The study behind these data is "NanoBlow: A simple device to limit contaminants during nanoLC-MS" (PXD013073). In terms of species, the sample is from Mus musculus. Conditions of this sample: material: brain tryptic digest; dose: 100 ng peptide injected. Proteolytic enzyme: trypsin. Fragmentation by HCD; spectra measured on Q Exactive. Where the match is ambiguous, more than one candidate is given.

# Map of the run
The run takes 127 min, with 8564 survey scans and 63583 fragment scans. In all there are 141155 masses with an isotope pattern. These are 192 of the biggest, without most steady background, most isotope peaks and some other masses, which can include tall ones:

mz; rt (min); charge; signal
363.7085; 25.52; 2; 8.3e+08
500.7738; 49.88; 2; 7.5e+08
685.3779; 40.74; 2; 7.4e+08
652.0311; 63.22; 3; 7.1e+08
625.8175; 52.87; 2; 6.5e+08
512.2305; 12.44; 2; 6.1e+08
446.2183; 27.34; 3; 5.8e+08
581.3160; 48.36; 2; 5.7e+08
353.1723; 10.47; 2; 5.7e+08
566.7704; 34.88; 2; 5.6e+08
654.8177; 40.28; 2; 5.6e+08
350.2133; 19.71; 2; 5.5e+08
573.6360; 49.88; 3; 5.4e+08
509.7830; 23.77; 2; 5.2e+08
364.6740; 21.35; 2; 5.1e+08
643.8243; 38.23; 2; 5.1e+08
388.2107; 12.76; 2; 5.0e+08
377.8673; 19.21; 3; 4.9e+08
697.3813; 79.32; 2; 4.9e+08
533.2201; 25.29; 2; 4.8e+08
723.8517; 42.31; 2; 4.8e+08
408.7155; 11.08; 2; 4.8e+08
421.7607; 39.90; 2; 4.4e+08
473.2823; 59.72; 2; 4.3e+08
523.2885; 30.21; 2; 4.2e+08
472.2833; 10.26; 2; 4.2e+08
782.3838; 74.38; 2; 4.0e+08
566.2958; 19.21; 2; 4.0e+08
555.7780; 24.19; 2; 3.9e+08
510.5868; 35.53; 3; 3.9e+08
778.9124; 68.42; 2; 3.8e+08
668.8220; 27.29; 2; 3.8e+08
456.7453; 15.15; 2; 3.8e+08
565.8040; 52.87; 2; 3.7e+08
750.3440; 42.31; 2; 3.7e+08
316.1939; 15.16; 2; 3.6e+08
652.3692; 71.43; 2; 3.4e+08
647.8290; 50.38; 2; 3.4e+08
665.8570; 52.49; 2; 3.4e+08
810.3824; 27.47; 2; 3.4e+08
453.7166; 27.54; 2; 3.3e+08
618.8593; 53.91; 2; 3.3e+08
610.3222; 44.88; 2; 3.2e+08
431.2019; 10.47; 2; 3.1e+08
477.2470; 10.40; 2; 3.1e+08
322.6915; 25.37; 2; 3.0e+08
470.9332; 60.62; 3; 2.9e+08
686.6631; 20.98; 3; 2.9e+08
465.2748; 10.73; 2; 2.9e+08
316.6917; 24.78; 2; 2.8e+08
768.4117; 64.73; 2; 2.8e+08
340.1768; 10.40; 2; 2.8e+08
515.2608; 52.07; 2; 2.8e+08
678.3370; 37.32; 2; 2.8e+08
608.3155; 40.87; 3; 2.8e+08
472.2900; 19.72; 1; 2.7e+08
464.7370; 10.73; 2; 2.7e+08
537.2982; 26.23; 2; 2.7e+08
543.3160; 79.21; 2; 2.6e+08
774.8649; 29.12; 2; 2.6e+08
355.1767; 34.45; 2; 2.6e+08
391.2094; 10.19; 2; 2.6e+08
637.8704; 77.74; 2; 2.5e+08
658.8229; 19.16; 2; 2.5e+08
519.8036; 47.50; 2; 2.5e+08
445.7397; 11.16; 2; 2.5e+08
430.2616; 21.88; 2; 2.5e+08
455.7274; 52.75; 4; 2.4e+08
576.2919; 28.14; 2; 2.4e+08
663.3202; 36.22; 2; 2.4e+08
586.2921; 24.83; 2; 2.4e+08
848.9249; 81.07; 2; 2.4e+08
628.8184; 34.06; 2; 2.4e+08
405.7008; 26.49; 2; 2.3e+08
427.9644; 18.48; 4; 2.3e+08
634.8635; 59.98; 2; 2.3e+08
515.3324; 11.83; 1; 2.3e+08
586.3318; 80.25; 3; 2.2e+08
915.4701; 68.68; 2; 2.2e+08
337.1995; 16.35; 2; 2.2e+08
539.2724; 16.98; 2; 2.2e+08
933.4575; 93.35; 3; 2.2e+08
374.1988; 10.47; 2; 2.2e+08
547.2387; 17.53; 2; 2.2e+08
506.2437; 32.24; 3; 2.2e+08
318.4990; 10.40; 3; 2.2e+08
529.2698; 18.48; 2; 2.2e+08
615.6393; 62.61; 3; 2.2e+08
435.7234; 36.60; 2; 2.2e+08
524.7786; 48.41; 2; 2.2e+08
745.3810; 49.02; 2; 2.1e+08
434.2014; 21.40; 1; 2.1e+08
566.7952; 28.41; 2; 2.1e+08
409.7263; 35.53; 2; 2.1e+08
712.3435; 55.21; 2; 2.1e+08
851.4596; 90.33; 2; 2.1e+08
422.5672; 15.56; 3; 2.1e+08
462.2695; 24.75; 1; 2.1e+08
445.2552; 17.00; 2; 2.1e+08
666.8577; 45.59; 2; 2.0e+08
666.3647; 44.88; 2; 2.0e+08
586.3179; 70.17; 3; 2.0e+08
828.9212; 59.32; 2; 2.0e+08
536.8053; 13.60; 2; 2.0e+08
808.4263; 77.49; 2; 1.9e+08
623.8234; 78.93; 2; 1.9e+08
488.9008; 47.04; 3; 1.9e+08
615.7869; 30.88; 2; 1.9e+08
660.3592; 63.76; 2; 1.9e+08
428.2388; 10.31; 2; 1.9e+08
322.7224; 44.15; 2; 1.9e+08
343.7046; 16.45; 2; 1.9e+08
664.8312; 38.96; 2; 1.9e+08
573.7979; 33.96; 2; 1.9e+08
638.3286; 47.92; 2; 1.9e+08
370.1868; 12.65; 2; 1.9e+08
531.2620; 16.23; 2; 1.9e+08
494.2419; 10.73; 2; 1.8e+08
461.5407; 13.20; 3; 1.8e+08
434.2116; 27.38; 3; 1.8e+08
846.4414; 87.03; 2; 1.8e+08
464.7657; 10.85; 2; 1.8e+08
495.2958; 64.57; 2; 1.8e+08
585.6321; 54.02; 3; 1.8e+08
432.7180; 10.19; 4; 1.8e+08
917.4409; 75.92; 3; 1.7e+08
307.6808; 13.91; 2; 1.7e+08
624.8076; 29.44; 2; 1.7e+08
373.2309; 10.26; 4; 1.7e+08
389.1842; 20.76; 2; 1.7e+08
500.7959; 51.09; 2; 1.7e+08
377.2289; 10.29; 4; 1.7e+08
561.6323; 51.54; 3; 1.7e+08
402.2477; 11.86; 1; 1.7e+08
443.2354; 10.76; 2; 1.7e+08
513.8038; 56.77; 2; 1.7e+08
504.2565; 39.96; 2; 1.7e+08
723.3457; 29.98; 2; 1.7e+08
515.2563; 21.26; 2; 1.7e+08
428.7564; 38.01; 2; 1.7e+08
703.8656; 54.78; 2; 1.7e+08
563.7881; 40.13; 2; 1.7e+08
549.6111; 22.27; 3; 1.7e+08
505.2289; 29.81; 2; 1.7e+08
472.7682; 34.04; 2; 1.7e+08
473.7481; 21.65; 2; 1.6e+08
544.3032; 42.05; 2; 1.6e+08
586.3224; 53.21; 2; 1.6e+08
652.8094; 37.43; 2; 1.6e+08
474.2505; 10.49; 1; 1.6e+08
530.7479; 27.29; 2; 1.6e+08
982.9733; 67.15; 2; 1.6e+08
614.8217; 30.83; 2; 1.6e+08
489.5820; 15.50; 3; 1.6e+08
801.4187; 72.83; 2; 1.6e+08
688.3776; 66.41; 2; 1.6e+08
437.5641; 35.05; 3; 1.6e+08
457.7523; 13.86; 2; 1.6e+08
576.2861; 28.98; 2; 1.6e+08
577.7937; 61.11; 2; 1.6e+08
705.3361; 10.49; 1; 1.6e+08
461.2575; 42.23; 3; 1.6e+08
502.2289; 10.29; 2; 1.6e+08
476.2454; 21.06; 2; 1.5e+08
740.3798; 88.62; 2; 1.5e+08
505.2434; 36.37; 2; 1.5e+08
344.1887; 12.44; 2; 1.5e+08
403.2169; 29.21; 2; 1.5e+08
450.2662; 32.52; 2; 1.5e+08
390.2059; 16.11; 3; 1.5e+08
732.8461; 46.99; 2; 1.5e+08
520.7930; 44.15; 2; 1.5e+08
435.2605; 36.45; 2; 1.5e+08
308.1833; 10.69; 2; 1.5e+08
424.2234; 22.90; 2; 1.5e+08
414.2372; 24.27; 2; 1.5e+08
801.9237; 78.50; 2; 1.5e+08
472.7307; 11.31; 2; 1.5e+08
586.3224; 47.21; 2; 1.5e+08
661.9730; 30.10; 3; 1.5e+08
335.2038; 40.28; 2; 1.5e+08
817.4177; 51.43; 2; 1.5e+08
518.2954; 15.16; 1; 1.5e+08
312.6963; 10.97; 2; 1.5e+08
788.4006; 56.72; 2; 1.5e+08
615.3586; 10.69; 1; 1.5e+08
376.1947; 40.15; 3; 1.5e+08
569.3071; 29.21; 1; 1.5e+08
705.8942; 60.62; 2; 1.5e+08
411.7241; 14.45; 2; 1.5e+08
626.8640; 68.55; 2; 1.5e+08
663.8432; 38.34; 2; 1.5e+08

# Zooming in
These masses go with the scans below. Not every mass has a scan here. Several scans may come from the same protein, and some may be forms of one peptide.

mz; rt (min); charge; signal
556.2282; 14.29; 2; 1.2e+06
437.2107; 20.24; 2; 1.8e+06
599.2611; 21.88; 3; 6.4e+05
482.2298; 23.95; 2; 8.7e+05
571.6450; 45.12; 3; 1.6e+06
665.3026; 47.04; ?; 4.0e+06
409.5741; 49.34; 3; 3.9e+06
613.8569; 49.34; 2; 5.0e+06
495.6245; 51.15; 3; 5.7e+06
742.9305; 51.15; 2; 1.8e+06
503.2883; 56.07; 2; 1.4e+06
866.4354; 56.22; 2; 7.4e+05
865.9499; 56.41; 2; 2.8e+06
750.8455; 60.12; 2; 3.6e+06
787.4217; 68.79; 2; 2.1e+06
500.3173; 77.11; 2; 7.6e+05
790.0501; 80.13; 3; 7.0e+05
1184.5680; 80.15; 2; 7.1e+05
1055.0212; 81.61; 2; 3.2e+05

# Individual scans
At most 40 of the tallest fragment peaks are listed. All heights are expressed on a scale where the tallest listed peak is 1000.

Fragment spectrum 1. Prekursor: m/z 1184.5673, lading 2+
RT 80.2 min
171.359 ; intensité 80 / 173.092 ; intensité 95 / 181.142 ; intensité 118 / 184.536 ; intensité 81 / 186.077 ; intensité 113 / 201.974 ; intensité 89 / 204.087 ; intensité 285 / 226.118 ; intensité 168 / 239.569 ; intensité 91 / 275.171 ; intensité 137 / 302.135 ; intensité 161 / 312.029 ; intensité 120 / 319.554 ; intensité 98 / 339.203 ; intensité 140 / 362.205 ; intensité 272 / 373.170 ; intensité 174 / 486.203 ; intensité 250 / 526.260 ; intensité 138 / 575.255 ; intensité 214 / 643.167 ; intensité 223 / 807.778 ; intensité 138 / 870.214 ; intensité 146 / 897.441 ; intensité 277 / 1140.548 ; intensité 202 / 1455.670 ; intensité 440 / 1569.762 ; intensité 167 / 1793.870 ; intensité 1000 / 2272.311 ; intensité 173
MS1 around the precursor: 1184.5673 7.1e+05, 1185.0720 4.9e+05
Call: ATEAMAPQLSLDNC[Carbamidomethyl]YEVLSAGK
Conf.: very likely
Other possibilities: nothing close
From: Kelch repeat and BTB domain-containing protein 11 (Kbtbd11, Q8BNW9)
Fragment ions:
171.359 ; intensité 80 ? / 173.092 ; intensité 95 b2 / 181.142 ; intensité 118 ? / 184.536 ; intensité 81 ? / 186.077 ; intensité 113 ? / 201.974 ; intensité 89 ? / 204.087 ; intensité 285 ? / 226.118 ; intensité 168 PQ internal / 239.569 ; intensité 91 ? / 275.171 ; intensité 137 y3 / 302.135 ; intensité 161 b3 / 312.029 ; intensité 120 ? / 319.554 ; intensité 98 ? / 339.203 ; intensité 140 PQL internal / 362.205 ; intensité 272 y4 / 373.170 ; intensité 174 b4 / 486.203 ; intensité 250 b5-H2O / 526.260 ; intensité 138 ? / 575.255 ; intensité 214 b6 / 643.167 ; intensité 223 ? / 807.778 ; intensité 138 ? / 870.214 ; intensité 146 ? / 897.441 ; intensité 277 y16++ / 1140.548 ; intensité 202 y10 / 1455.670 ; intensité 440 y13 / 1569.762 ; intensité 167 ? / 1793.870 ; intensité 1000 y16 / 2272.311 ; intensité 173 ?

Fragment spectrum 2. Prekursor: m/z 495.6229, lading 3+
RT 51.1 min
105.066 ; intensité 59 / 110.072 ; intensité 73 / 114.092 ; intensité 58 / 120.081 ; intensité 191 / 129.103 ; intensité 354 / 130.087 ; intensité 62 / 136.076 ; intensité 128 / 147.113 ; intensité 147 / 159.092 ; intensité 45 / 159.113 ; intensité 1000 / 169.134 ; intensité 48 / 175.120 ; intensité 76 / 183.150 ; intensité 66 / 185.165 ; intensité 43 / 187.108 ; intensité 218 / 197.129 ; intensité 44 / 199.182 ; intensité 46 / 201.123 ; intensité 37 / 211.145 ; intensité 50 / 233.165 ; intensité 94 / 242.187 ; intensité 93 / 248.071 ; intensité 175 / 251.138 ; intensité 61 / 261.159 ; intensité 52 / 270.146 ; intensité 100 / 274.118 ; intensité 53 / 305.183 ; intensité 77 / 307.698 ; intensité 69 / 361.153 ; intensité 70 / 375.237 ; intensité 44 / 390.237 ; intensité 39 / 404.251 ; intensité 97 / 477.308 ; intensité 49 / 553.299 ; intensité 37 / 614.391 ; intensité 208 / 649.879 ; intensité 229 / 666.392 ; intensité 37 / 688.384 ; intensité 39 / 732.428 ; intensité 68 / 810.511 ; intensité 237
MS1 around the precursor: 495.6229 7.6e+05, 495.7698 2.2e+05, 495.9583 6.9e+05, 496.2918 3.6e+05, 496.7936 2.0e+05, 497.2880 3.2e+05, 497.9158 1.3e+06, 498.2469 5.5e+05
Call: SVSC[Carbamidomethyl]LKPVPIVGTK
Conf.: very likely
Other possibilities: nothing close
From: Saccharopine dehydrogenase-like oxidoreductase (Sccpdh, Q8R127)
Fragment ions:
105.066 ; intensité 59 ? / 110.072 ; intensité 73 ? / 114.092 ; intensité 58 ? / 120.081 ; intensité 191 ? / 129.103 ; intensité 354 y1-H2O / 130.087 ; intensité 62 y1-NH3 / 136.076 ; intensité 128 ? / 147.113 ; intensité 147 y1 / 159.092 ; intensité 45 ? / 159.113 ; intensité 1000 a2 / 169.134 ; intensité 48 PV-CO internal / 175.120 ; intensité 76 ? / 183.150 ; intensité 66 PI-CO internal / 185.165 ; intensité 43 ? / 187.108 ; intensité 218 b2 / 197.129 ; intensité 44 PV internal / 199.182 ; intensité 46 ? / 201.123 ; intensité 37 ? / 211.145 ; intensité 50 PI internal / 233.165 ; intensité 94 ? / 242.187 ; intensité 93 LK internal / 248.071 ; intensité 175 SC[Carbamidomethyl] internal / 251.138 ; intensité 61 ? / 261.159 ; intensité 52 ? / 270.146 ; intensité 100 ? / 274.118 ; intensité 53 ? / 305.183 ; intensité 77 y3 / 307.698 ; intensité 69 y6++ / 361.153 ; intensité 70 SC[Carbamidomethyl]L internal / 375.237 ; intensité 44 ? / 390.237 ; intensité 39 ? / 404.251 ; intensité 97 y4 / 477.308 ; intensité 49 ? / 553.299 ; intensité 37 ? / 614.391 ; intensité 208 y6 / 649.879 ; intensité 229 y12++ / 666.392 ; intensité 37 ? / 688.384 ; intensité 39 ? / 732.428 ; intensité 68 ? / 810.511 ; intensité 237 y8

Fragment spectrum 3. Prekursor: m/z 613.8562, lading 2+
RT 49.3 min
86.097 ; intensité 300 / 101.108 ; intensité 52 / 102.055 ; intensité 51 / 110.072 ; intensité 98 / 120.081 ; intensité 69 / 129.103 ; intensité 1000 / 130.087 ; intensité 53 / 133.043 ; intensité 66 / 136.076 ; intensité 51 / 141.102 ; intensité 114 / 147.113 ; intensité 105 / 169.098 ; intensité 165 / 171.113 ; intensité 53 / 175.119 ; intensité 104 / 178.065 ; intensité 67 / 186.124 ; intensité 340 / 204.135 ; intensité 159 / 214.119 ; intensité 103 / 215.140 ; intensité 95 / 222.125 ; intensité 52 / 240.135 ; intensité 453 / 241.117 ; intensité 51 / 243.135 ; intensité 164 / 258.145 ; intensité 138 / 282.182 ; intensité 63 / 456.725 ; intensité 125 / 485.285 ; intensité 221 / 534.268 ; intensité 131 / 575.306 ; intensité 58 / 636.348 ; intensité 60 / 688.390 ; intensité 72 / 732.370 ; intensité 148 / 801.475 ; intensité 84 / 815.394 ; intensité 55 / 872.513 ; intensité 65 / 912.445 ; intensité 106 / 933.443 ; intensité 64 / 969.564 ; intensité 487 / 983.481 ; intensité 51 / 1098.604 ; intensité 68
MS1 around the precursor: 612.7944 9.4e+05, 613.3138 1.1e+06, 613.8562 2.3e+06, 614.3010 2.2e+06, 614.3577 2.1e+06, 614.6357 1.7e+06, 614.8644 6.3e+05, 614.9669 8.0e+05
Call: KEPALLELEGK
Conf.: near certain
Other possibilities: nothing close
From: Adenylyl cyclase-associated protein 1 (Cap1, P40124)
Fragment ions:
86.097 ; intensité 300 imm. L/I / 101.108 ; intensité 52 a1 / 102.055 ; intensité 51 imm. E / 110.072 ; intensité 98 ? / 120.081 ; intensité 69 ? / 129.103 ; intensité 1000 y1-H2O / 130.087 ; intensité 53 y1-NH3 / 133.043 ; intensité 66 ? / 136.076 ; intensité 51 ? / 141.102 ; intensité 114 PA-CO internal / 147.113 ; intensité 105 y1 / 169.098 ; intensité 165 PA internal / 171.113 ; intensité 53 ? / 175.119 ; intensité 104 ? / 178.065 ; intensité 67 ? / 186.124 ; intensité 340 y2-H2O / 204.135 ; intensité 159 y2 / 214.119 ; intensité 103 ? / 215.140 ; intensité 95 LE-CO internal / 222.125 ; intensité 52 ? / 240.135 ; intensité 453 b2-H2O / 241.117 ; intensité 51 b2-NH3 / 243.135 ; intensité 164 LE internal / 258.145 ; intensité 138 b2 / 282.182 ; intensité 63 PAL internal / 456.725 ; intensité 125 ? / 485.285 ; intensité 221 y9++ / 534.268 ; intensité 131 ? / 575.306 ; intensité 58 y5 / 636.348 ; intensité 60 ? / 688.390 ; intensité 72 y6 / 732.370 ; intensité 148 ? / 801.475 ; intensité 84 y7 / 815.394 ; intensité 55 ? / 872.513 ; intensité 65 y8 / 912.445 ; intensité 106 ? / 933.443 ; intensité 64 ? / 969.564 ; intensité 487 y9 / 983.481 ; intensité 51 ? / 1098.604 ; intensité 68 y10

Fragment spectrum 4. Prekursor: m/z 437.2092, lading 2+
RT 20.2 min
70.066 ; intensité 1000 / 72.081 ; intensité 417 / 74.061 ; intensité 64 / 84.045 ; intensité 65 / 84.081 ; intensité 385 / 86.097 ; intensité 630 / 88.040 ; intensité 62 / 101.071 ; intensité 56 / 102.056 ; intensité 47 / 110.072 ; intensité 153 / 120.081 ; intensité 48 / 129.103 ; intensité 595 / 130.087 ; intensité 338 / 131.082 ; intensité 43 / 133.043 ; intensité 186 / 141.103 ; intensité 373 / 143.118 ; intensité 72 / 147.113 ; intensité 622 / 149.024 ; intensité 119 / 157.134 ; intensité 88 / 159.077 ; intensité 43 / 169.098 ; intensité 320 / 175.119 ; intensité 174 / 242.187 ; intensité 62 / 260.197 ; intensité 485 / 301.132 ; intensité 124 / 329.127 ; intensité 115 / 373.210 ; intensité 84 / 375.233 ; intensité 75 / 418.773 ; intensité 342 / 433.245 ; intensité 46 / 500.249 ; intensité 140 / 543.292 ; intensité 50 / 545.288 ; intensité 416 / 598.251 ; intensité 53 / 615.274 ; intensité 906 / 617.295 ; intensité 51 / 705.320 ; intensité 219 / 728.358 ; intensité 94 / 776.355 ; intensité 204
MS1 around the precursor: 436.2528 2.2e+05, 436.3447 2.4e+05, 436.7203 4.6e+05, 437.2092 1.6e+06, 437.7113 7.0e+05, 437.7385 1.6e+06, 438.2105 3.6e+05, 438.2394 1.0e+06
Call: PAC[Carbamidomethyl]PLC[Carbamidomethyl]R
Conf.: very likely
Other possibilities: nothing close
From: Protein piccolo (Pclo, Q9QYX7)
Fragment ions:
70.066 ; intensité 1000 imm. P / 72.081 ; intensité 417 ? / 74.061 ; intensité 64 ? / 84.045 ; intensité 65 ? / 84.081 ; intensité 385 ? / 86.097 ; intensité 630 imm. L/I / 88.040 ; intensité 62 ? / 101.071 ; intensité 56 ? / 102.056 ; intensité 47 ? / 110.072 ; intensité 153 ? / 120.081 ; intensité 48 ? / 129.103 ; intensité 595 ? / 130.087 ; intensité 338 ? / 131.082 ; intensité 43 ? / 133.043 ; intensité 186 imm. C(cam) / 141.103 ; intensité 373 a2 / 143.118 ; intensité 72 ? / 147.113 ; intensité 622 ? / 149.024 ; intensité 119 ? / 157.134 ; intensité 88 ? / 159.077 ; intensité 43 ? / 169.098 ; intensité 320 b2 / 175.119 ; intensité 174 y1 / 242.187 ; intensité 62 ? / 260.197 ; intensité 485 ? / 301.132 ; intensité 124 a3 / 329.127 ; intensité 115 b3 / 373.210 ; intensité 84 ? / 375.233 ; intensité 75 ? / 418.773 ; intensité 342 ? / 433.245 ; intensité 46 ? / 500.249 ; intensité 140 ? / 543.292 ; intensité 50 ? / 545.288 ; intensité 416 y4 / 598.251 ; intensité 53 ? / 615.274 ; intensité 906 ? / 617.295 ; intensité 51 ? / 705.320 ; intensité 219 y5 / 728.358 ; intensité 94 ? / 776.355 ; intensité 204 y6

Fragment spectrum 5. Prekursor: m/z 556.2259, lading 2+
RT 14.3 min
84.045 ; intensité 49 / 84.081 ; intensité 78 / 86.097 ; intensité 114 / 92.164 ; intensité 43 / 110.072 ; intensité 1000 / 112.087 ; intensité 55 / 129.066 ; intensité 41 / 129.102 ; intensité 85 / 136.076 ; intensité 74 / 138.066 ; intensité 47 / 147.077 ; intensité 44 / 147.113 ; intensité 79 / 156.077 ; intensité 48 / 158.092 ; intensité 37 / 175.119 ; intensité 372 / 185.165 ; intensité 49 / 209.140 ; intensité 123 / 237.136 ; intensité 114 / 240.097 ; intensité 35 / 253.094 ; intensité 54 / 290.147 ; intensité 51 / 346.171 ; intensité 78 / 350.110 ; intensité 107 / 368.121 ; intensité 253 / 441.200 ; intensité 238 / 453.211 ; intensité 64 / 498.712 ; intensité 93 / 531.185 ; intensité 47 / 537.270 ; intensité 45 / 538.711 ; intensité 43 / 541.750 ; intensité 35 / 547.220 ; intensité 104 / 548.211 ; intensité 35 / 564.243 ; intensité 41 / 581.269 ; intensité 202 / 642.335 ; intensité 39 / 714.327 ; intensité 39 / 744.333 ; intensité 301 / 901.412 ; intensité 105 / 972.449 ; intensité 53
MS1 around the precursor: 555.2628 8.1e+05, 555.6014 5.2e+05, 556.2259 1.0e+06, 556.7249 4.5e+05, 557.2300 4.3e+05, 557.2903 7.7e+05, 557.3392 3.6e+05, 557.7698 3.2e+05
Call: DDHYQYDR
Conf.: near certain
Other possibilities: nothing close
From: Protein piccolo (Pclo, Q9QYX7)
Fragment ions:
84.045 ; intensité 49 imm. Q-NH3 / 84.081 ; intensité 78 ? / 86.097 ; intensité 114 ? / 92.164 ; intensité 43 ? / 110.072 ; intensité 1000 imm. H / 112.087 ; intensité 55 imm. R-NH3 / 129.066 ; intensité 41 ? / 129.102 ; intensité 85 ? / 136.076 ; intensité 74 imm. Y / 138.066 ; intensité 47 ? / 147.077 ; intensité 44 ? / 147.113 ; intensité 79 ? / 156.077 ; intensité 48 ? / 158.092 ; intensité 37 y1-NH3 / 175.119 ; intensité 372 y1 / 185.165 ; intensité 49 ? / 209.140 ; intensité 123 ? / 237.136 ; intensité 114 ? / 240.097 ; intensité 35 ? / 253.094 ; intensité 54 DH internal / 290.147 ; intensité 51 y2 / 346.171 ; intensité 78 ? / 350.110 ; intensité 107 b3-H2O / 368.121 ; intensité 253 b3 / 441.200 ; intensité 238 y6++ / 453.211 ; intensité 64 y3 / 498.712 ; intensité 93 y7++ / 531.185 ; intensité 47 b4 / 537.270 ; intensité 45 ? / 538.711 ; intensité 43 ? / 541.750 ; intensité 35 ? / 547.220 ; intensité 104 precursor-H2O++ / 548.211 ; intensité 35 ? / 564.243 ; intensité 41 y4-NH3 / 581.269 ; intensité 202 y4 / 642.335 ; intensité 39 ? / 714.327 ; intensité 39 ? / 744.333 ; intensité 301 y5 / 901.412 ; intensité 105 ? / 972.449 ; intensité 53 ?

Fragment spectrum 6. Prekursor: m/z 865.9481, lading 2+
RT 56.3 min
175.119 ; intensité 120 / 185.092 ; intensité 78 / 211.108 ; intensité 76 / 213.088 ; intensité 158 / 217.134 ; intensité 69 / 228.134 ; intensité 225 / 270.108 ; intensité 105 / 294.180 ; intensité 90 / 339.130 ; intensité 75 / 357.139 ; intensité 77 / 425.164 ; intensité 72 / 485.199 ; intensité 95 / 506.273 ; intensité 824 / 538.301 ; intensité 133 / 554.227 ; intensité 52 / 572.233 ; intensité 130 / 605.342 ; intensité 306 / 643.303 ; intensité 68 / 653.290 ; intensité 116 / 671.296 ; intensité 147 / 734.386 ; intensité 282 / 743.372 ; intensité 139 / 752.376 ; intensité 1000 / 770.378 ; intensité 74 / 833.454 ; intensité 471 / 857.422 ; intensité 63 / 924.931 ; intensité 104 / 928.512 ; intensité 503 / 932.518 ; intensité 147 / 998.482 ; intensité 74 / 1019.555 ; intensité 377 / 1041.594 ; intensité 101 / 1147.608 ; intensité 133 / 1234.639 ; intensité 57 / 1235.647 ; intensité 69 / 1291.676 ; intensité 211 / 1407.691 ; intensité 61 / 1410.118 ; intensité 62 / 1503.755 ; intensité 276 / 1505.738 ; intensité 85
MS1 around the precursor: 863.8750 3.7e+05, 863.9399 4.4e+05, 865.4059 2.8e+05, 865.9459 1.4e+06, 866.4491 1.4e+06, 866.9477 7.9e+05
Call: INPDGSQSVVEVPYAR
Conf.: near certain
Other possibilities: nothing close
From: Protein canopy homolog 2 (Cnpy2, Q9QXT0)
Fragment ions:
175.119 ; intensité 120 y1 / 185.092 ; intensité 78 PD-CO internal / 211.108 ; intensité 76 b2-NH3 / 213.088 ; intensité 158 PD internal / 217.134 ; intensité 69 ? / 228.134 ; intensité 225 b2 / 270.108 ; intensité 105 PDG internal / 294.180 ; intensité 90 ? / 339.130 ; intensité 75 ? / 357.139 ; intensité 77 PDGS internal / 425.164 ; intensité 72 ? / 485.199 ; intensité 95 PDGSQ internal / 506.273 ; intensité 824 y4 / 538.301 ; intensité 133 ? / 554.227 ; intensité 52 ? / 572.233 ; intensité 130 PDGSQS internal / 605.342 ; intensité 306 y5 / 643.303 ; intensité 68 ? / 653.290 ; intensité 116 ? / 671.296 ; intensité 147 ? / 734.386 ; intensité 282 y6 / 743.372 ; intensité 139 y14-H2O++ / 752.376 ; intensité 1000 y14++ / 770.378 ; intensité 74 ? / 833.454 ; intensité 471 y7 / 857.422 ; intensité 63 precursor-NH3++ / 924.931 ; intensité 104 ? / 928.512 ; intensité 503 ? / 932.518 ; intensité 147 y8 / 998.482 ; intensité 74 ? / 1019.555 ; intensité 377 y9 / 1041.594 ; intensité 101 ? / 1147.608 ; intensité 133 y10 / 1234.639 ; intensité 57 y11 / 1235.647 ; intensité 69 y11 M+1 / 1291.676 ; intensité 211 y12 / 1407.691 ; intensité 61 ? / 1410.118 ; intensité 62 ? / 1503.755 ; intensité 276 y14 / 1505.738 ; intensité 85 ?

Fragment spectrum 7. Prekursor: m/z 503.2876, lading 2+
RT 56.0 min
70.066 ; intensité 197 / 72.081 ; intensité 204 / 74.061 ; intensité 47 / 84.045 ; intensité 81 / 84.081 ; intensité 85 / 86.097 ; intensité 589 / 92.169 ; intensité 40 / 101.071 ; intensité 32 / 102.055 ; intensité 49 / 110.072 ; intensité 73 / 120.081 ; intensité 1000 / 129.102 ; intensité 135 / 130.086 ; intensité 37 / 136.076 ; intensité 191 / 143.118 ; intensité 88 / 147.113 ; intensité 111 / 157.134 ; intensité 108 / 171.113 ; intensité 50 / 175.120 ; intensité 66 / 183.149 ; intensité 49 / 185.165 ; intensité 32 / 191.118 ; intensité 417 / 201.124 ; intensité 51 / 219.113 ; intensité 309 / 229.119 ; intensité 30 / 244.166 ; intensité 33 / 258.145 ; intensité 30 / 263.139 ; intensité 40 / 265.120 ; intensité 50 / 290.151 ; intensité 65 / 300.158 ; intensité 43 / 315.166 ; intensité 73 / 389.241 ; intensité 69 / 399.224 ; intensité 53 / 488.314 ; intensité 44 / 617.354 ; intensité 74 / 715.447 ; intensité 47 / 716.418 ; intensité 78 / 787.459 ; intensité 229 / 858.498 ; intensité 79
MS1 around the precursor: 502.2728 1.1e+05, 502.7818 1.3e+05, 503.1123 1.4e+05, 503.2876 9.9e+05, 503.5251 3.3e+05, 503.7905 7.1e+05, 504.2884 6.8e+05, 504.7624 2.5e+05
Call: FAAVEVLEK
Conf.: near certain
Other possibilities: nothing close
From: Vesicular inhibitory amino acid transporter (Slc32a1, O35633)
Fragment ions:
70.066 ; intensité 197 ? / 72.081 ; intensité 204 imm. V / 74.061 ; intensité 47 ? / 84.045 ; intensité 81 imm. E-H2O / 84.081 ; intensité 85 imm. K-NH3 / 86.097 ; intensité 589 imm. L/I / 92.169 ; intensité 40 ? / 101.071 ; intensité 32 ? / 102.055 ; intensité 49 imm. E / 110.072 ; intensité 73 ? / 120.081 ; intensité 1000 imm. F / 129.102 ; intensité 135 y1-H2O / 130.086 ; intensité 37 y1-NH3 / 136.076 ; intensité 191 ? / 143.118 ; intensité 88 AV-CO internal / 147.113 ; intensité 111 y1 / 157.134 ; intensité 108 ? / 171.113 ; intensité 50 AV internal / 175.120 ; intensité 66 ? / 183.149 ; intensité 49 ? / 185.165 ; intensité 32 ? / 191.118 ; intensité 417 a2 / 201.124 ; intensité 51 VE-CO internal / 219.113 ; intensité 309 b2 / 229.119 ; intensité 30 VE internal / 244.166 ; intensité 33 ? / 258.145 ; intensité 30 y2-H2O / 263.139 ; intensité 40 ? / 265.120 ; intensité 50 ? / 290.151 ; intensité 65 b3 / 300.158 ; intensité 43 AVE internal / 315.166 ; intensité 73 ? / 389.241 ; intensité 69 y3 / 399.224 ; intensité 53 AVEV internal / 488.314 ; intensité 44 y4 / 617.354 ; intensité 74 y5 / 715.447 ; intensité 47 ? / 716.418 ; intensité 78 y6 / 787.459 ; intensité 229 y7 / 858.498 ; intensité 79 y8

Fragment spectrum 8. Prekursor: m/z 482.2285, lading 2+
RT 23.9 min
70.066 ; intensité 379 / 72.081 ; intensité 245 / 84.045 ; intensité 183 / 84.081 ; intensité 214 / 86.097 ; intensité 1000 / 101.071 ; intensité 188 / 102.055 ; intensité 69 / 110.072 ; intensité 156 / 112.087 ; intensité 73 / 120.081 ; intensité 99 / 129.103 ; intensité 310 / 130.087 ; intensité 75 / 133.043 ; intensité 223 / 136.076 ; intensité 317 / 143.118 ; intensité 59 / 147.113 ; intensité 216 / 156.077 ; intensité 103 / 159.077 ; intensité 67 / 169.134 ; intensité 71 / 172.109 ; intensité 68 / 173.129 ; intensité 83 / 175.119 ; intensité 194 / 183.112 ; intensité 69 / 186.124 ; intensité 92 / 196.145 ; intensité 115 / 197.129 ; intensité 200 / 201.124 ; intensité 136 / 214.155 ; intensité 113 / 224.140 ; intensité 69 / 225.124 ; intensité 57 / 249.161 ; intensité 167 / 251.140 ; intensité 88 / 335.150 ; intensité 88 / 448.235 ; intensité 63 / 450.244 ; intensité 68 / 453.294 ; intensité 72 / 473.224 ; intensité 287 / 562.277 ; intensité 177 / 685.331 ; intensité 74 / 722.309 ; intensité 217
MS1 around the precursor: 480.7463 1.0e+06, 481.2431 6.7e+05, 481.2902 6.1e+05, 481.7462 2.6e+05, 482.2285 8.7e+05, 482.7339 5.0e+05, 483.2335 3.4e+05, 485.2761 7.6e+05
Call: QLC[Carbamidomethyl]NLC[Carbamidomethyl]R
Conf.: near certain
Other possibilities: nothing close
From: Metaxin (Mtx3, D3YTP3)
Fragment ions:
70.066 ; intensité 379 ? / 72.081 ; intensité 245 ? / 84.045 ; intensité 183 imm. Q-NH3 / 84.081 ; intensité 214 ? / 86.097 ; intensité 1000 imm. L/I / 101.071 ; intensité 188 a1 / 102.055 ; intensité 69 ? / 110.072 ; intensité 156 ? / 112.087 ; intensité 73 imm. R-NH3 / 120.081 ; intensité 99 ? / 129.103 ; intensité 310 ? / 130.087 ; intensité 75 ? / 133.043 ; intensité 223 imm. C(cam) / 136.076 ; intensité 317 ? / 143.118 ; intensité 59 ? / 147.113 ; intensité 216 ? / 156.077 ; intensité 103 ? / 159.077 ; intensité 67 ? / 169.134 ; intensité 71 ? / 172.109 ; intensité 68 ? / 173.129 ; intensité 83 ? / 175.119 ; intensité 194 y1 / 183.112 ; intensité 69 ? / 186.124 ; intensité 92 ? / 196.145 ; intensité 115 ? / 197.129 ; intensité 200 ? / 201.124 ; intensité 136 ? / 214.155 ; intensité 113 a2 / 224.140 ; intensité 69 b2-H2O / 225.124 ; intensité 57 b2-NH3 / 249.161 ; intensité 167 ? / 251.140 ; intensité 88 ? / 335.150 ; intensité 88 y2 / 448.235 ; intensité 63 y3 / 450.244 ; intensité 68 ? / 453.294 ; intensité 72 ? / 473.224 ; intensité 287 precursor-H2O++ / 562.277 ; intensité 177 y4 / 685.331 ; intensité 74 ? / 722.309 ; intensité 217 y5

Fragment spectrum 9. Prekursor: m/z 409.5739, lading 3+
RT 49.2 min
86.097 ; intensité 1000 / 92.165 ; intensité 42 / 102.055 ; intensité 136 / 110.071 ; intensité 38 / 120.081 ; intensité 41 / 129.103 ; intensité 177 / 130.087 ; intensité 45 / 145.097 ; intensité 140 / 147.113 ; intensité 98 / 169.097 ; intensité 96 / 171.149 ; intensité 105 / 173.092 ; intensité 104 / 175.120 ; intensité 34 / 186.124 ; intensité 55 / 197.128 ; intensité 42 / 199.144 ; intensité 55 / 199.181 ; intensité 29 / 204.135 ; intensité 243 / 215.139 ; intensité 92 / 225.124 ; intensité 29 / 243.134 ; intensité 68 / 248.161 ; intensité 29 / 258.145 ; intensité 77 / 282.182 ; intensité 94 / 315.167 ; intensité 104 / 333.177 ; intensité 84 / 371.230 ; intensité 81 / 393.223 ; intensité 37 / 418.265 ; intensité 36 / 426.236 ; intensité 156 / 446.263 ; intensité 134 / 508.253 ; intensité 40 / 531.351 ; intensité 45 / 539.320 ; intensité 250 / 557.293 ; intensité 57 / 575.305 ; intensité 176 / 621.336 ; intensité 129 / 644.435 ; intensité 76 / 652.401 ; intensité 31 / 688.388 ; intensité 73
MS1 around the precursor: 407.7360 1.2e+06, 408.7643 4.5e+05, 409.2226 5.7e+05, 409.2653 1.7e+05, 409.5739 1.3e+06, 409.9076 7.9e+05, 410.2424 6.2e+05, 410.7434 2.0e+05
The same neutral mass as scan 3, in a different charge state and at about the same time. Recurring here: scan 3's b2, y1, y2, y5 and y6.
Call: KEPALLELEGK
Conf.: near certain
Other possibilities: nothing close
From: Adenylyl cyclase-associated protein 1 (Cap1, P40124)
Fragment ions:
86.097 ; intensité 1000 imm. L/I / 92.165 ; intensité 42 ? / 102.055 ; intensité 136 imm. E / 110.071 ; intensité 38 ? / 120.081 ; intensité 41 ? / 129.103 ; intensité 177 y1-H2O / 130.087 ; intensité 45 y1-NH3 / 145.097 ; intensité 140 ? / 147.113 ; intensité 98 y1 / 169.097 ; intensité 96 b3-H2O++ / 171.149 ; intensité 105 ? / 173.092 ; intensité 104 ? / 175.120 ; intensité 34 ? / 186.124 ; intensité 55 y2-H2O / 197.128 ; intensité 42 ? / 199.144 ; intensité 55 ? / 199.181 ; intensité 29 ? / 204.135 ; intensité 243 y2 / 215.139 ; intensité 92 LE-CO internal / 225.124 ; intensité 29 LE-H2O internal / 243.134 ; intensité 68 LE internal / 248.161 ; intensité 29 ? / 258.145 ; intensité 77 b2 / 282.182 ; intensité 94 PAL internal / 315.167 ; intensité 104 y3-H2O / 333.177 ; intensité 84 y3 / 371.230 ; intensité 81 ? / 393.223 ; intensité 37 ? / 418.265 ; intensité 36 ? / 426.236 ; intensité 156 b4 / 446.263 ; intensité 134 y4 / 508.253 ; intensité 40 ? / 531.351 ; intensité 45 ? / 539.320 ; intensité 250 b5 / 557.293 ; intensité 57 y5-H2O / 575.305 ; intensité 176 y5 / 621.336 ; intensité 129 ? / 644.435 ; intensité 76 ? / 652.401 ; intensité 31 b6 / 688.388 ; intensité 73 y6

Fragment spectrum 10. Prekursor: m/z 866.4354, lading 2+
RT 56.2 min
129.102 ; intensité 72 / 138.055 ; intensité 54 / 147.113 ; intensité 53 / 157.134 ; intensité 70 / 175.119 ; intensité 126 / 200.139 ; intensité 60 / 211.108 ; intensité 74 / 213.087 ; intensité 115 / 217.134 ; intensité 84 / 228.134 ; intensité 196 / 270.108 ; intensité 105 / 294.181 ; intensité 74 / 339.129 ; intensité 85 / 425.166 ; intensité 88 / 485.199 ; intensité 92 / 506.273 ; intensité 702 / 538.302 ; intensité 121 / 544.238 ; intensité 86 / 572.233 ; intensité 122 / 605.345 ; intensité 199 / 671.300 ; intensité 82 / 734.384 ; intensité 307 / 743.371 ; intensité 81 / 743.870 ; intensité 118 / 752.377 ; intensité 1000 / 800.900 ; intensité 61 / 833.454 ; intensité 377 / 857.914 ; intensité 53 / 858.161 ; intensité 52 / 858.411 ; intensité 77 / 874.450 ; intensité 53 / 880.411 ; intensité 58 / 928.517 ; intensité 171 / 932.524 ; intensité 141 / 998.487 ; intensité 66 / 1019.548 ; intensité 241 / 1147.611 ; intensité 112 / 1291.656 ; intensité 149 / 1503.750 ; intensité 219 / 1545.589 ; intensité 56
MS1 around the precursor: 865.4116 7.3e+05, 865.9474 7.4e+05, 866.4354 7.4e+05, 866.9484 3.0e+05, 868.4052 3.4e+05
Call: INPDGSQSVVEVPYAR selected as M+1
Conf.: very likely
Other possibilities: nothing close
From: Protein canopy homolog 2 (Cnpy2, Q9QXT0)
Fragment ions:
129.102 ; intensité 72 ? / 138.055 ; intensité 54 ? / 147.113 ; intensité 53 ? / 157.134 ; intensité 70 ? / 175.119 ; intensité 126 y1 / 200.139 ; intensité 60 a2 / 211.108 ; intensité 74 b2-NH3 / 213.087 ; intensité 115 PD internal / 217.134 ; intensité 84 ? / 228.134 ; intensité 196 b2 / 270.108 ; intensité 105 PDG internal / 294.181 ; intensité 74 ? / 339.129 ; intensité 85 ? / 425.166 ; intensité 88 ? / 485.199 ; intensité 92 PDGSQ internal / 506.273 ; intensité 702 y4 / 538.302 ; intensité 121 ? / 544.238 ; intensité 86 ? / 572.233 ; intensité 122 PDGSQS internal / 605.345 ; intensité 199 y5 / 671.300 ; intensité 82 ? / 734.384 ; intensité 307 y6 / 743.371 ; intensité 81 y14-H2O++ / 743.870 ; intensité 118 y14-NH3++ / 752.377 ; intensité 1000 y14++ / 800.900 ; intensité 61 ? / 833.454 ; intensité 377 y7 / 857.914 ; intensité 53 ? / 858.161 ; intensité 52 ? / 858.411 ; intensité 77 ? / 874.450 ; intensité 53 ? / 880.411 ; intensité 58 b9-H2O / 928.517 ; intensité 171 ? / 932.524 ; intensité 141 y8 / 998.487 ; intensité 66 ? / 1019.548 ; intensité 241 y9 / 1147.611 ; intensité 112 y10 / 1291.656 ; intensité 149 y12 / 1503.750 ; intensité 219 y14 / 1545.589 ; intensité 56 ?

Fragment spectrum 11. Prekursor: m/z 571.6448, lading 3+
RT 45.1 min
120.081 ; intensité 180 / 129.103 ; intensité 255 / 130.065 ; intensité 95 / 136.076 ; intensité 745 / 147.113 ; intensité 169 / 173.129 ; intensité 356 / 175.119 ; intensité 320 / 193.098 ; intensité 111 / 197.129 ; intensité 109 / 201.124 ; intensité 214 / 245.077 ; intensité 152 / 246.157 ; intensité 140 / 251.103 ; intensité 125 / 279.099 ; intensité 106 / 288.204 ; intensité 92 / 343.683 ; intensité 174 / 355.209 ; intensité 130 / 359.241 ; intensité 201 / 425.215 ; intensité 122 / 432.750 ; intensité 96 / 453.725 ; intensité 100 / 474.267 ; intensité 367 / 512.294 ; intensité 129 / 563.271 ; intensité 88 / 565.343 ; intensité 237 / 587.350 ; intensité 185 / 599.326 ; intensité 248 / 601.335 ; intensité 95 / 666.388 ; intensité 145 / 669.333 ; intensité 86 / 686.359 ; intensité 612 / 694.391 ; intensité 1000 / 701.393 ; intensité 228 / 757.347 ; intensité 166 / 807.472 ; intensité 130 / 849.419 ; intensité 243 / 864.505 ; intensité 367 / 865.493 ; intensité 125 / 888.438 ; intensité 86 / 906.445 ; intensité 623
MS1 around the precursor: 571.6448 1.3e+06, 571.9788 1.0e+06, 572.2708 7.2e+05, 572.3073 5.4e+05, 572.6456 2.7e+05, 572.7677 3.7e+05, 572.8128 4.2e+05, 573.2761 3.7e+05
Call: RPTPLEIGYSSSHLR
Conf.: near certain
Other possibilities: nothing close
From: Protein piccolo (Pclo, Q9QYX7)
Fragment ions:
120.081 ; intensité 180 ? / 129.103 ; intensité 255 ? / 130.065 ; intensité 95 ? / 136.076 ; intensité 745 imm. Y / 147.113 ; intensité 169 ? / 173.129 ; intensité 356 ? / 175.119 ; intensité 320 y1 / 193.098 ; intensité 111 ? / 197.129 ; intensité 109 ? / 201.124 ; intensité 214 ? / 245.077 ; intensité 152 ? / 246.157 ; intensité 140 ? / 251.103 ; intensité 125 YS internal / 279.099 ; intensité 106 ? / 288.204 ; intensité 92 y2 / 343.683 ; intensité 174 y6++ / 355.209 ; intensité 130 b3 / 359.241 ; intensité 201 ? / 425.215 ; intensité 122 y7++ / 432.750 ; intensité 96 b8++ / 453.725 ; intensité 100 y8++ / 474.267 ; intensité 367 ? / 512.294 ; intensité 129 y4 / 563.271 ; intensité 88 ? / 565.343 ; intensité 237 b5 / 587.350 ; intensité 185 ? / 599.326 ; intensité 248 y5 / 601.335 ; intensité 95 ? / 666.388 ; intensité 145 ? / 669.333 ; intensité 86 y6-NH3 / 686.359 ; intensité 612 y6 / 694.391 ; intensité 1000 b6 / 701.393 ; intensité 228 ? / 757.347 ; intensité 166 ? / 807.472 ; intensité 130 b7 / 849.419 ; intensité 243 y7 / 864.505 ; intensité 367 ? / 865.493 ; intensité 125 ? / 888.438 ; intensité 86 y8-H2O / 906.445 ; intensité 623 y8

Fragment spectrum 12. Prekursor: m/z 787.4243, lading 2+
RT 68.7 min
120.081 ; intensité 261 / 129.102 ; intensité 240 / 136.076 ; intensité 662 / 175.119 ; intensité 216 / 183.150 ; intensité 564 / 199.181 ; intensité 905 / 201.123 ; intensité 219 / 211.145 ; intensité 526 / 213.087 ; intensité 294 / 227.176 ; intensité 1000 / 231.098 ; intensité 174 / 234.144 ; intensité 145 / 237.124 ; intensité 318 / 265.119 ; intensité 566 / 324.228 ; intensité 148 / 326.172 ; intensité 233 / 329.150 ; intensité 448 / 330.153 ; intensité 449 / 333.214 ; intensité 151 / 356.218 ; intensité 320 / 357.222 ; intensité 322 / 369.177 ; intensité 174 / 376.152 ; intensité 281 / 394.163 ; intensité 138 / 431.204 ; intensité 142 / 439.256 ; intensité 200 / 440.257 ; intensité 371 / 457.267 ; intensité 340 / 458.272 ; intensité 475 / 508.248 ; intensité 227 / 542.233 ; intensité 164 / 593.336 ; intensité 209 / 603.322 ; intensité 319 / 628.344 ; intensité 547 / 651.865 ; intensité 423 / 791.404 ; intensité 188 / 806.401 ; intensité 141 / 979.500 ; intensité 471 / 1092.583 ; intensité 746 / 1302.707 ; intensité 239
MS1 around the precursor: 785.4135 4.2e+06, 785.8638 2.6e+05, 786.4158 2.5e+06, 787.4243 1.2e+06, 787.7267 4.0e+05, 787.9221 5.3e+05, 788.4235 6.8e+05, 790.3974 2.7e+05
Call: GDVPILTTEDSIVSK
Conf.: very likely
Other possibilities: nothing close
From: Metaxin (Mtx3, D3YTP3)
Fragment ions:
120.081 ; intensité 261 ? / 129.102 ; intensité 240 y1-H2O / 136.076 ; intensité 662 ? / 175.119 ; intensité 216 ? / 183.150 ; intensité 564 ? / 199.181 ; intensité 905 ? / 201.123 ; intensité 219 ? / 211.145 ; intensité 526 ? / 213.087 ; intensité 294 ? / 227.176 ; intensité 1000 ? / 231.098 ; intensité 174 ? / 234.144 ; intensité 145 y2 / 237.124 ; intensité 318 ? / 265.119 ; intensité 566 ? / 324.228 ; intensité 148 ? / 326.172 ; intensité 233 ? / 329.150 ; intensité 448 ? / 330.153 ; intensité 449 ? / 333.214 ; intensité 151 y3 / 356.218 ; intensité 320 ? / 357.222 ; intensité 322 ? / 369.177 ; intensité 174 b4 / 376.152 ; intensité 281 ? / 394.163 ; intensité 138 ? / 431.204 ; intensité 142 ? / 439.256 ; intensité 200 ? / 440.257 ; intensité 371 ? / 457.267 ; intensité 340 ? / 458.272 ; intensité 475 ? / 508.248 ; intensité 227 ? / 542.233 ; intensité 164 ? / 593.336 ; intensité 209 ? / 603.322 ; intensité 319 ? / 628.344 ; intensité 547 ? / 651.865 ; intensité 423 y12++ / 791.404 ; intensité 188 ? / 806.401 ; intensité 141 ? / 979.500 ; intensité 471 y9 / 1092.583 ; intensité 746 y10 / 1302.707 ; intensité 239 y12

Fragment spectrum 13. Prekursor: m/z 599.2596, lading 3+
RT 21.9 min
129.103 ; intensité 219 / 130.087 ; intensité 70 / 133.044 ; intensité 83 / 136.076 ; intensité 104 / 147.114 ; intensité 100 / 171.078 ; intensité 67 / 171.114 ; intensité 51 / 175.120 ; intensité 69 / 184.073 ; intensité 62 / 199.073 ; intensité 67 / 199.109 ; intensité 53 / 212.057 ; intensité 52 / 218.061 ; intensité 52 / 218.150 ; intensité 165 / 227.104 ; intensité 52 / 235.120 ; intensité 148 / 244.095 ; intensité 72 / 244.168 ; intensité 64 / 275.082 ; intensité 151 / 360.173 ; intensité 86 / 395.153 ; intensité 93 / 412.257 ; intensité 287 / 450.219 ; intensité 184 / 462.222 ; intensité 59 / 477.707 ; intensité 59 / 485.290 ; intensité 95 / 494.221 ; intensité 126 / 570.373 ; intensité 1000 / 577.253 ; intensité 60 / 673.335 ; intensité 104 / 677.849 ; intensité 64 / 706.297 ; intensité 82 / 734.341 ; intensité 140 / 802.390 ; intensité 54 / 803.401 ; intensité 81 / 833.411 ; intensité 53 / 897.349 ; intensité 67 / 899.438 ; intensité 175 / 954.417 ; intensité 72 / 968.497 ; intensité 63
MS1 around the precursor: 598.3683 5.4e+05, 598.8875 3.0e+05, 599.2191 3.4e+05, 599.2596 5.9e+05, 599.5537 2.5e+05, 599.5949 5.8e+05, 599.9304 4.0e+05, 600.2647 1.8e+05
Call: PHC[Carbamidomethyl]VC[Carbamidomethyl]QDPETC[Carbamidomethyl]PPAK
Conf.: near certain
Other possibilities: nothing close
From: SPARC-like protein 1 (Sparcl1, P70663)
Fragment ions:
129.103 ; intensité 219 y1-H2O / 130.087 ; intensité 70 y1-NH3 / 133.044 ; intensité 83 imm. C(cam) / 136.076 ; intensité 104 ? / 147.114 ; intensité 100 y1 / 171.078 ; intensité 67 ? / 171.114 ; intensité 51 ? / 175.120 ; intensité 69 ? / 184.073 ; intensité 62 ? / 199.073 ; intensité 67 ? / 199.109 ; intensité 53 ? / 212.057 ; intensité 52 ? / 218.061 ; intensité 52 ? / 218.150 ; intensité 165 y2 / 227.104 ; intensité 52 ? / 235.120 ; intensité 148 b2 / 244.095 ; intensité 72 ? / 244.168 ; intensité 64 ? / 275.082 ; intensité 151 ? / 360.173 ; intensité 86 ? / 395.153 ; intensité 93 b3 / 412.257 ; intensité 287 y4 / 450.219 ; intensité 184 y8++ / 462.222 ; intensité 59 ? / 477.707 ; intensité 59 ? / 485.290 ; intensité 95 ? / 494.221 ; intensité 126 b4 / 570.373 ; intensité 1000 ? / 577.253 ; intensité 60 ? / 673.335 ; intensité 104 y6 / 677.849 ; intensité 64 ? / 706.297 ; intensité 82 ? / 734.341 ; intensité 140 ? / 802.390 ; intensité 54 y7 / 803.401 ; intensité 81 ? / 833.411 ; intensité 53 ? / 897.349 ; intensité 67 b7 / 899.438 ; intensité 175 y8 / 954.417 ; intensité 72 ? / 968.497 ; intensité 63 ?

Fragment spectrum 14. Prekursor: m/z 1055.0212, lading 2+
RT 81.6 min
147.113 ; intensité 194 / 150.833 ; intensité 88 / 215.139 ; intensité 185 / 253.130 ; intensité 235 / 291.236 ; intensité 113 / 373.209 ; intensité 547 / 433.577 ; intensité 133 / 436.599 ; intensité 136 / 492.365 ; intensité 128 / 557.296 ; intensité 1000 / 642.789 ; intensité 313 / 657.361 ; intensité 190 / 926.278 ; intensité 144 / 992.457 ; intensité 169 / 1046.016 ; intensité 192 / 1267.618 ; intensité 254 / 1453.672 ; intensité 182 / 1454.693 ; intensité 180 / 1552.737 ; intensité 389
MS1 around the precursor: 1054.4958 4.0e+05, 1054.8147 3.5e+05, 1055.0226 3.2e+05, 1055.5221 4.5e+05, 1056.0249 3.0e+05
Call: [Gln->pyro-Glu]-QIIEDQSGHYIWVPSPEK
Conf.: very likely
Other possibilities: nothing close
From: Disks large homolog 3 (Dlg3, P70175)
Fragment ions:
147.113 ; intensité 194 y1 / 150.833 ; intensité 88 ? / 215.139 ; intensité 185 ? / 253.130 ; intensité 235 ? / 291.236 ; intensité 113 ? / 373.209 ; intensité 547 y3 / 433.577 ; intensité 133 ? / 436.599 ; intensité 136 ? / 492.365 ; intensité 128 ? / 557.296 ; intensité 1000 y5 / 642.789 ; intensité 313 ? / 657.361 ; intensité 190 ? / 926.278 ; intensité 144 ? / 992.457 ; intensité 169 ? / 1046.016 ; intensité 192 precursor-H2O++ / 1267.618 ; intensité 254 b11 / 1453.672 ; intensité 182 b12 / 1454.693 ; intensité 180 ? / 1552.737 ; intensité 389 b13

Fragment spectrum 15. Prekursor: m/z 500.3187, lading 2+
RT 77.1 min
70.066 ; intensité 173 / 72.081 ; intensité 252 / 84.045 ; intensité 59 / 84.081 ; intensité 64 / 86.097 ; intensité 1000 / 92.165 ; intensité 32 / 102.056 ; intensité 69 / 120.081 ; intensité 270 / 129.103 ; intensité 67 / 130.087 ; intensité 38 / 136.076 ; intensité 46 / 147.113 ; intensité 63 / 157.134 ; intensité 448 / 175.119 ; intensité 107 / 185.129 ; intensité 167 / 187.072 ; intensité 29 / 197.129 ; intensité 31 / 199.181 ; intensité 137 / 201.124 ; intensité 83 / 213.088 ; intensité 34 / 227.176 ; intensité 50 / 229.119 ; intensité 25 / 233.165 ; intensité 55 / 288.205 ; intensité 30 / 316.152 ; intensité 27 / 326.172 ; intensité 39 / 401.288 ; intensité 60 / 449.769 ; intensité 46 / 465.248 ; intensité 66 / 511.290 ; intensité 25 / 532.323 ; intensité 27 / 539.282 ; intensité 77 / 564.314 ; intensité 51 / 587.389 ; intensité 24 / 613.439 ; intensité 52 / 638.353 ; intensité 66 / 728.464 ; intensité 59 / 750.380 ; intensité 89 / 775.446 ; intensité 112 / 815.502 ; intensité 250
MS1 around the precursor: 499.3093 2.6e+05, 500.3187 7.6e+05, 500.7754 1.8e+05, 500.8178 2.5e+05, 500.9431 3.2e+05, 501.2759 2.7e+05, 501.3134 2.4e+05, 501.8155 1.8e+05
Call: ALSDLVLLR
Conf.: near certain
Other possibilities: nothing close
From: Synaptic vesicular amine transporter (Slc18a2, Q8BRU6)
Fragment ions:
70.066 ; intensité 173 ? / 72.081 ; intensité 252 imm. V / 84.045 ; intensité 59 ? / 84.081 ; intensité 64 ? / 86.097 ; intensité 1000 imm. L/I / 92.165 ; intensité 32 ? / 102.056 ; intensité 69 ? / 120.081 ; intensité 270 ? / 129.103 ; intensité 67 ? / 130.087 ; intensité 38 ? / 136.076 ; intensité 46 ? / 147.113 ; intensité 63 ? / 157.134 ; intensité 448 a2 / 175.119 ; intensité 107 y1 / 185.129 ; intensité 167 b2 / 187.072 ; intensité 29 ? / 197.129 ; intensité 31 ? / 199.181 ; intensité 137 LL-CO internal / 201.124 ; intensité 83 LS internal / 213.088 ; intensité 34 ? / 227.176 ; intensité 50 LL internal / 229.119 ; intensité 25 DL internal / 233.165 ; intensité 55 ? / 288.205 ; intensité 30 y2 / 316.152 ; intensité 27 LSD internal / 326.172 ; intensité 39 ? / 401.288 ; intensité 60 y3 / 449.769 ; intensité 46 ? / 465.248 ; intensité 66 ? / 511.290 ; intensité 25 ? / 532.323 ; intensité 27 ? / 539.282 ; intensité 77 ? / 564.314 ; intensité 51 ? / 587.389 ; intensité 24 ? / 613.439 ; intensité 52 y5 / 638.353 ; intensité 66 ? / 728.464 ; intensité 59 y6 / 750.380 ; intensité 89 ? / 775.446 ; intensité 112 ? / 815.502 ; intensité 250 y7

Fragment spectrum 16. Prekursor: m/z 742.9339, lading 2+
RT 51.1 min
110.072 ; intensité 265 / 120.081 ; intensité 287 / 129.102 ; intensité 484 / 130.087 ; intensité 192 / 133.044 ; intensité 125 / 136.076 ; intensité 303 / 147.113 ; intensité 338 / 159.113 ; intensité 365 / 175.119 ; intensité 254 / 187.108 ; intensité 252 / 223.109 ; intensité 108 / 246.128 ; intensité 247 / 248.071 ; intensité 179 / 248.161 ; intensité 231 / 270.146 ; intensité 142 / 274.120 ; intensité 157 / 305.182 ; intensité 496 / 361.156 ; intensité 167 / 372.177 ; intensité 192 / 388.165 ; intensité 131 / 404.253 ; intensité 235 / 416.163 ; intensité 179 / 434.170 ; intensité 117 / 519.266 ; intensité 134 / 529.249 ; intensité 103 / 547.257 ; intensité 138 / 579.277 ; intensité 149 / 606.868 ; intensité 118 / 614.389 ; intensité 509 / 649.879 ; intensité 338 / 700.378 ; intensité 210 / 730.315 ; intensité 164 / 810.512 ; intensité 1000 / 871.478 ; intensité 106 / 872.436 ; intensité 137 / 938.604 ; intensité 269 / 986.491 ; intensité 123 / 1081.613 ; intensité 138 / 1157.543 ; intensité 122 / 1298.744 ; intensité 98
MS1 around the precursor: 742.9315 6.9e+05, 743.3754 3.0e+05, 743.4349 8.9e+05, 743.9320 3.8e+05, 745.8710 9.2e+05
Same neutral mass as scan 2, in a different charge state and at about the same time. The peaks in common include that scan's b2, y1, y3, y4, y6, y8 and y12++.
Call: SVSC[Carbamidomethyl]LKPVPIVGTK
Conf.: near certain
Other possibilities: nothing close
From: Saccharopine dehydrogenase-like oxidoreductase (Sccpdh, Q8R127)
Fragment ions:
110.072 ; intensité 265 ? / 120.081 ; intensité 287 ? / 129.102 ; intensité 484 y1-H2O / 130.087 ; intensité 192 y1-NH3 / 133.044 ; intensité 125 imm. C(cam) / 136.076 ; intensité 303 ? / 147.113 ; intensité 338 y1 / 159.113 ; intensité 365 a2 / 175.119 ; intensité 254 ? / 187.108 ; intensité 252 b2 / 223.109 ; intensité 108 ? / 246.128 ; intensité 247 ? / 248.071 ; intensité 179 SC[Carbamidomethyl] internal / 248.161 ; intensité 231 y2 / 270.146 ; intensité 142 ? / 274.120 ; intensité 157 ? / 305.182 ; intensité 496 y3 / 361.156 ; intensité 167 SC[Carbamidomethyl]L internal / 372.177 ; intensité 192 ? / 388.165 ; intensité 131 ? / 404.253 ; intensité 235 y4 / 416.163 ; intensité 179 b4-H2O / 434.170 ; intensité 117 b4 / 519.266 ; intensité 134 ? / 529.249 ; intensité 103 b5-H2O / 547.257 ; intensité 138 b5 / 579.277 ; intensité 149 ? / 606.868 ; intensité 118 ? / 614.389 ; intensité 509 y6 / 649.879 ; intensité 338 y12++ / 700.378 ; intensité 210 ? / 730.315 ; intensité 164 ? / 810.512 ; intensité 1000 y8 / 871.478 ; intensité 106 b8 / 872.436 ; intensité 137 ? / 938.604 ; intensité 269 y9 / 986.491 ; intensité 123 ? / 1081.613 ; intensité 138 b10 / 1157.543 ; intensité 122 ? / 1298.744 ; intensité 98 y12

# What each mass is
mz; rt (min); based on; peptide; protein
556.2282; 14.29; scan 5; DDHYQYDR; Pclo
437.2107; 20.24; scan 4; PAC[Carbamidomethyl]PLC[Carbamidomethyl]R; Pclo
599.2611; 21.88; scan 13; PHC[Carbamidomethyl]VC[Carbamidomethyl]QDPETC[Carbamidomethyl]PPAK; Sparcl1
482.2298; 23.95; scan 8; QLC[Carbamidomethyl]NLC[Carbamidomethyl]R; Mtx3
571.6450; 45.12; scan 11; RPTPLEIGYSSSHLR; Pclo
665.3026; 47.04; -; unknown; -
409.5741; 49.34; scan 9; KEPALLELEGK; Cap1
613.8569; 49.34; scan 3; KEPALLELEGK; Cap1
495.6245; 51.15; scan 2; SVSC[Carbamidomethyl]LKPVPIVGTK; Sccpdh
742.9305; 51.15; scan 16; SVSC[Carbamidomethyl]LKPVPIVGTK; Sccpdh
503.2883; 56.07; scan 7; FAAVEVLEK; Slc32a1
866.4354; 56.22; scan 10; INPDGSQSVVEVPYAR selected as M+1; Cnpy2
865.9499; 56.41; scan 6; INPDGSQSVVEVPYAR; Cnpy2
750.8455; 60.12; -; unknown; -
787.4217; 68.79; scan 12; GDVPILTTEDSIVSK; Mtx3
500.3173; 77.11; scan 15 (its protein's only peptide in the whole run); ALSDLVLLR; Slc18a2 (rests on one peptide)
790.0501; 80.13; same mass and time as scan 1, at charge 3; ATEAMAPQLSLDNC[Carbamidomethyl]YEVLSAGK; Kbtbd11
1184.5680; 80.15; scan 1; ATEAMAPQLSLDNC[Carbamidomethyl]YEVLSAGK; Kbtbd11
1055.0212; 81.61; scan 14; [Gln->pyro-Glu]-QIIEDQSGHYIWVPSPEK; Dlg3

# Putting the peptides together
- Scans 4, 5 and 11: 3 peptides of Protein piccolo (Pclo, Q9QYX7). These scans cover residues 995-1001, 2900-2907 and 3521-3535 of its 5068 residues.
- Scans 8 and 12: 2 peptides of Metaxin (Mtx3, D3YTP3). These scans cover residues 51-65 and 225-231 of its 312 residues.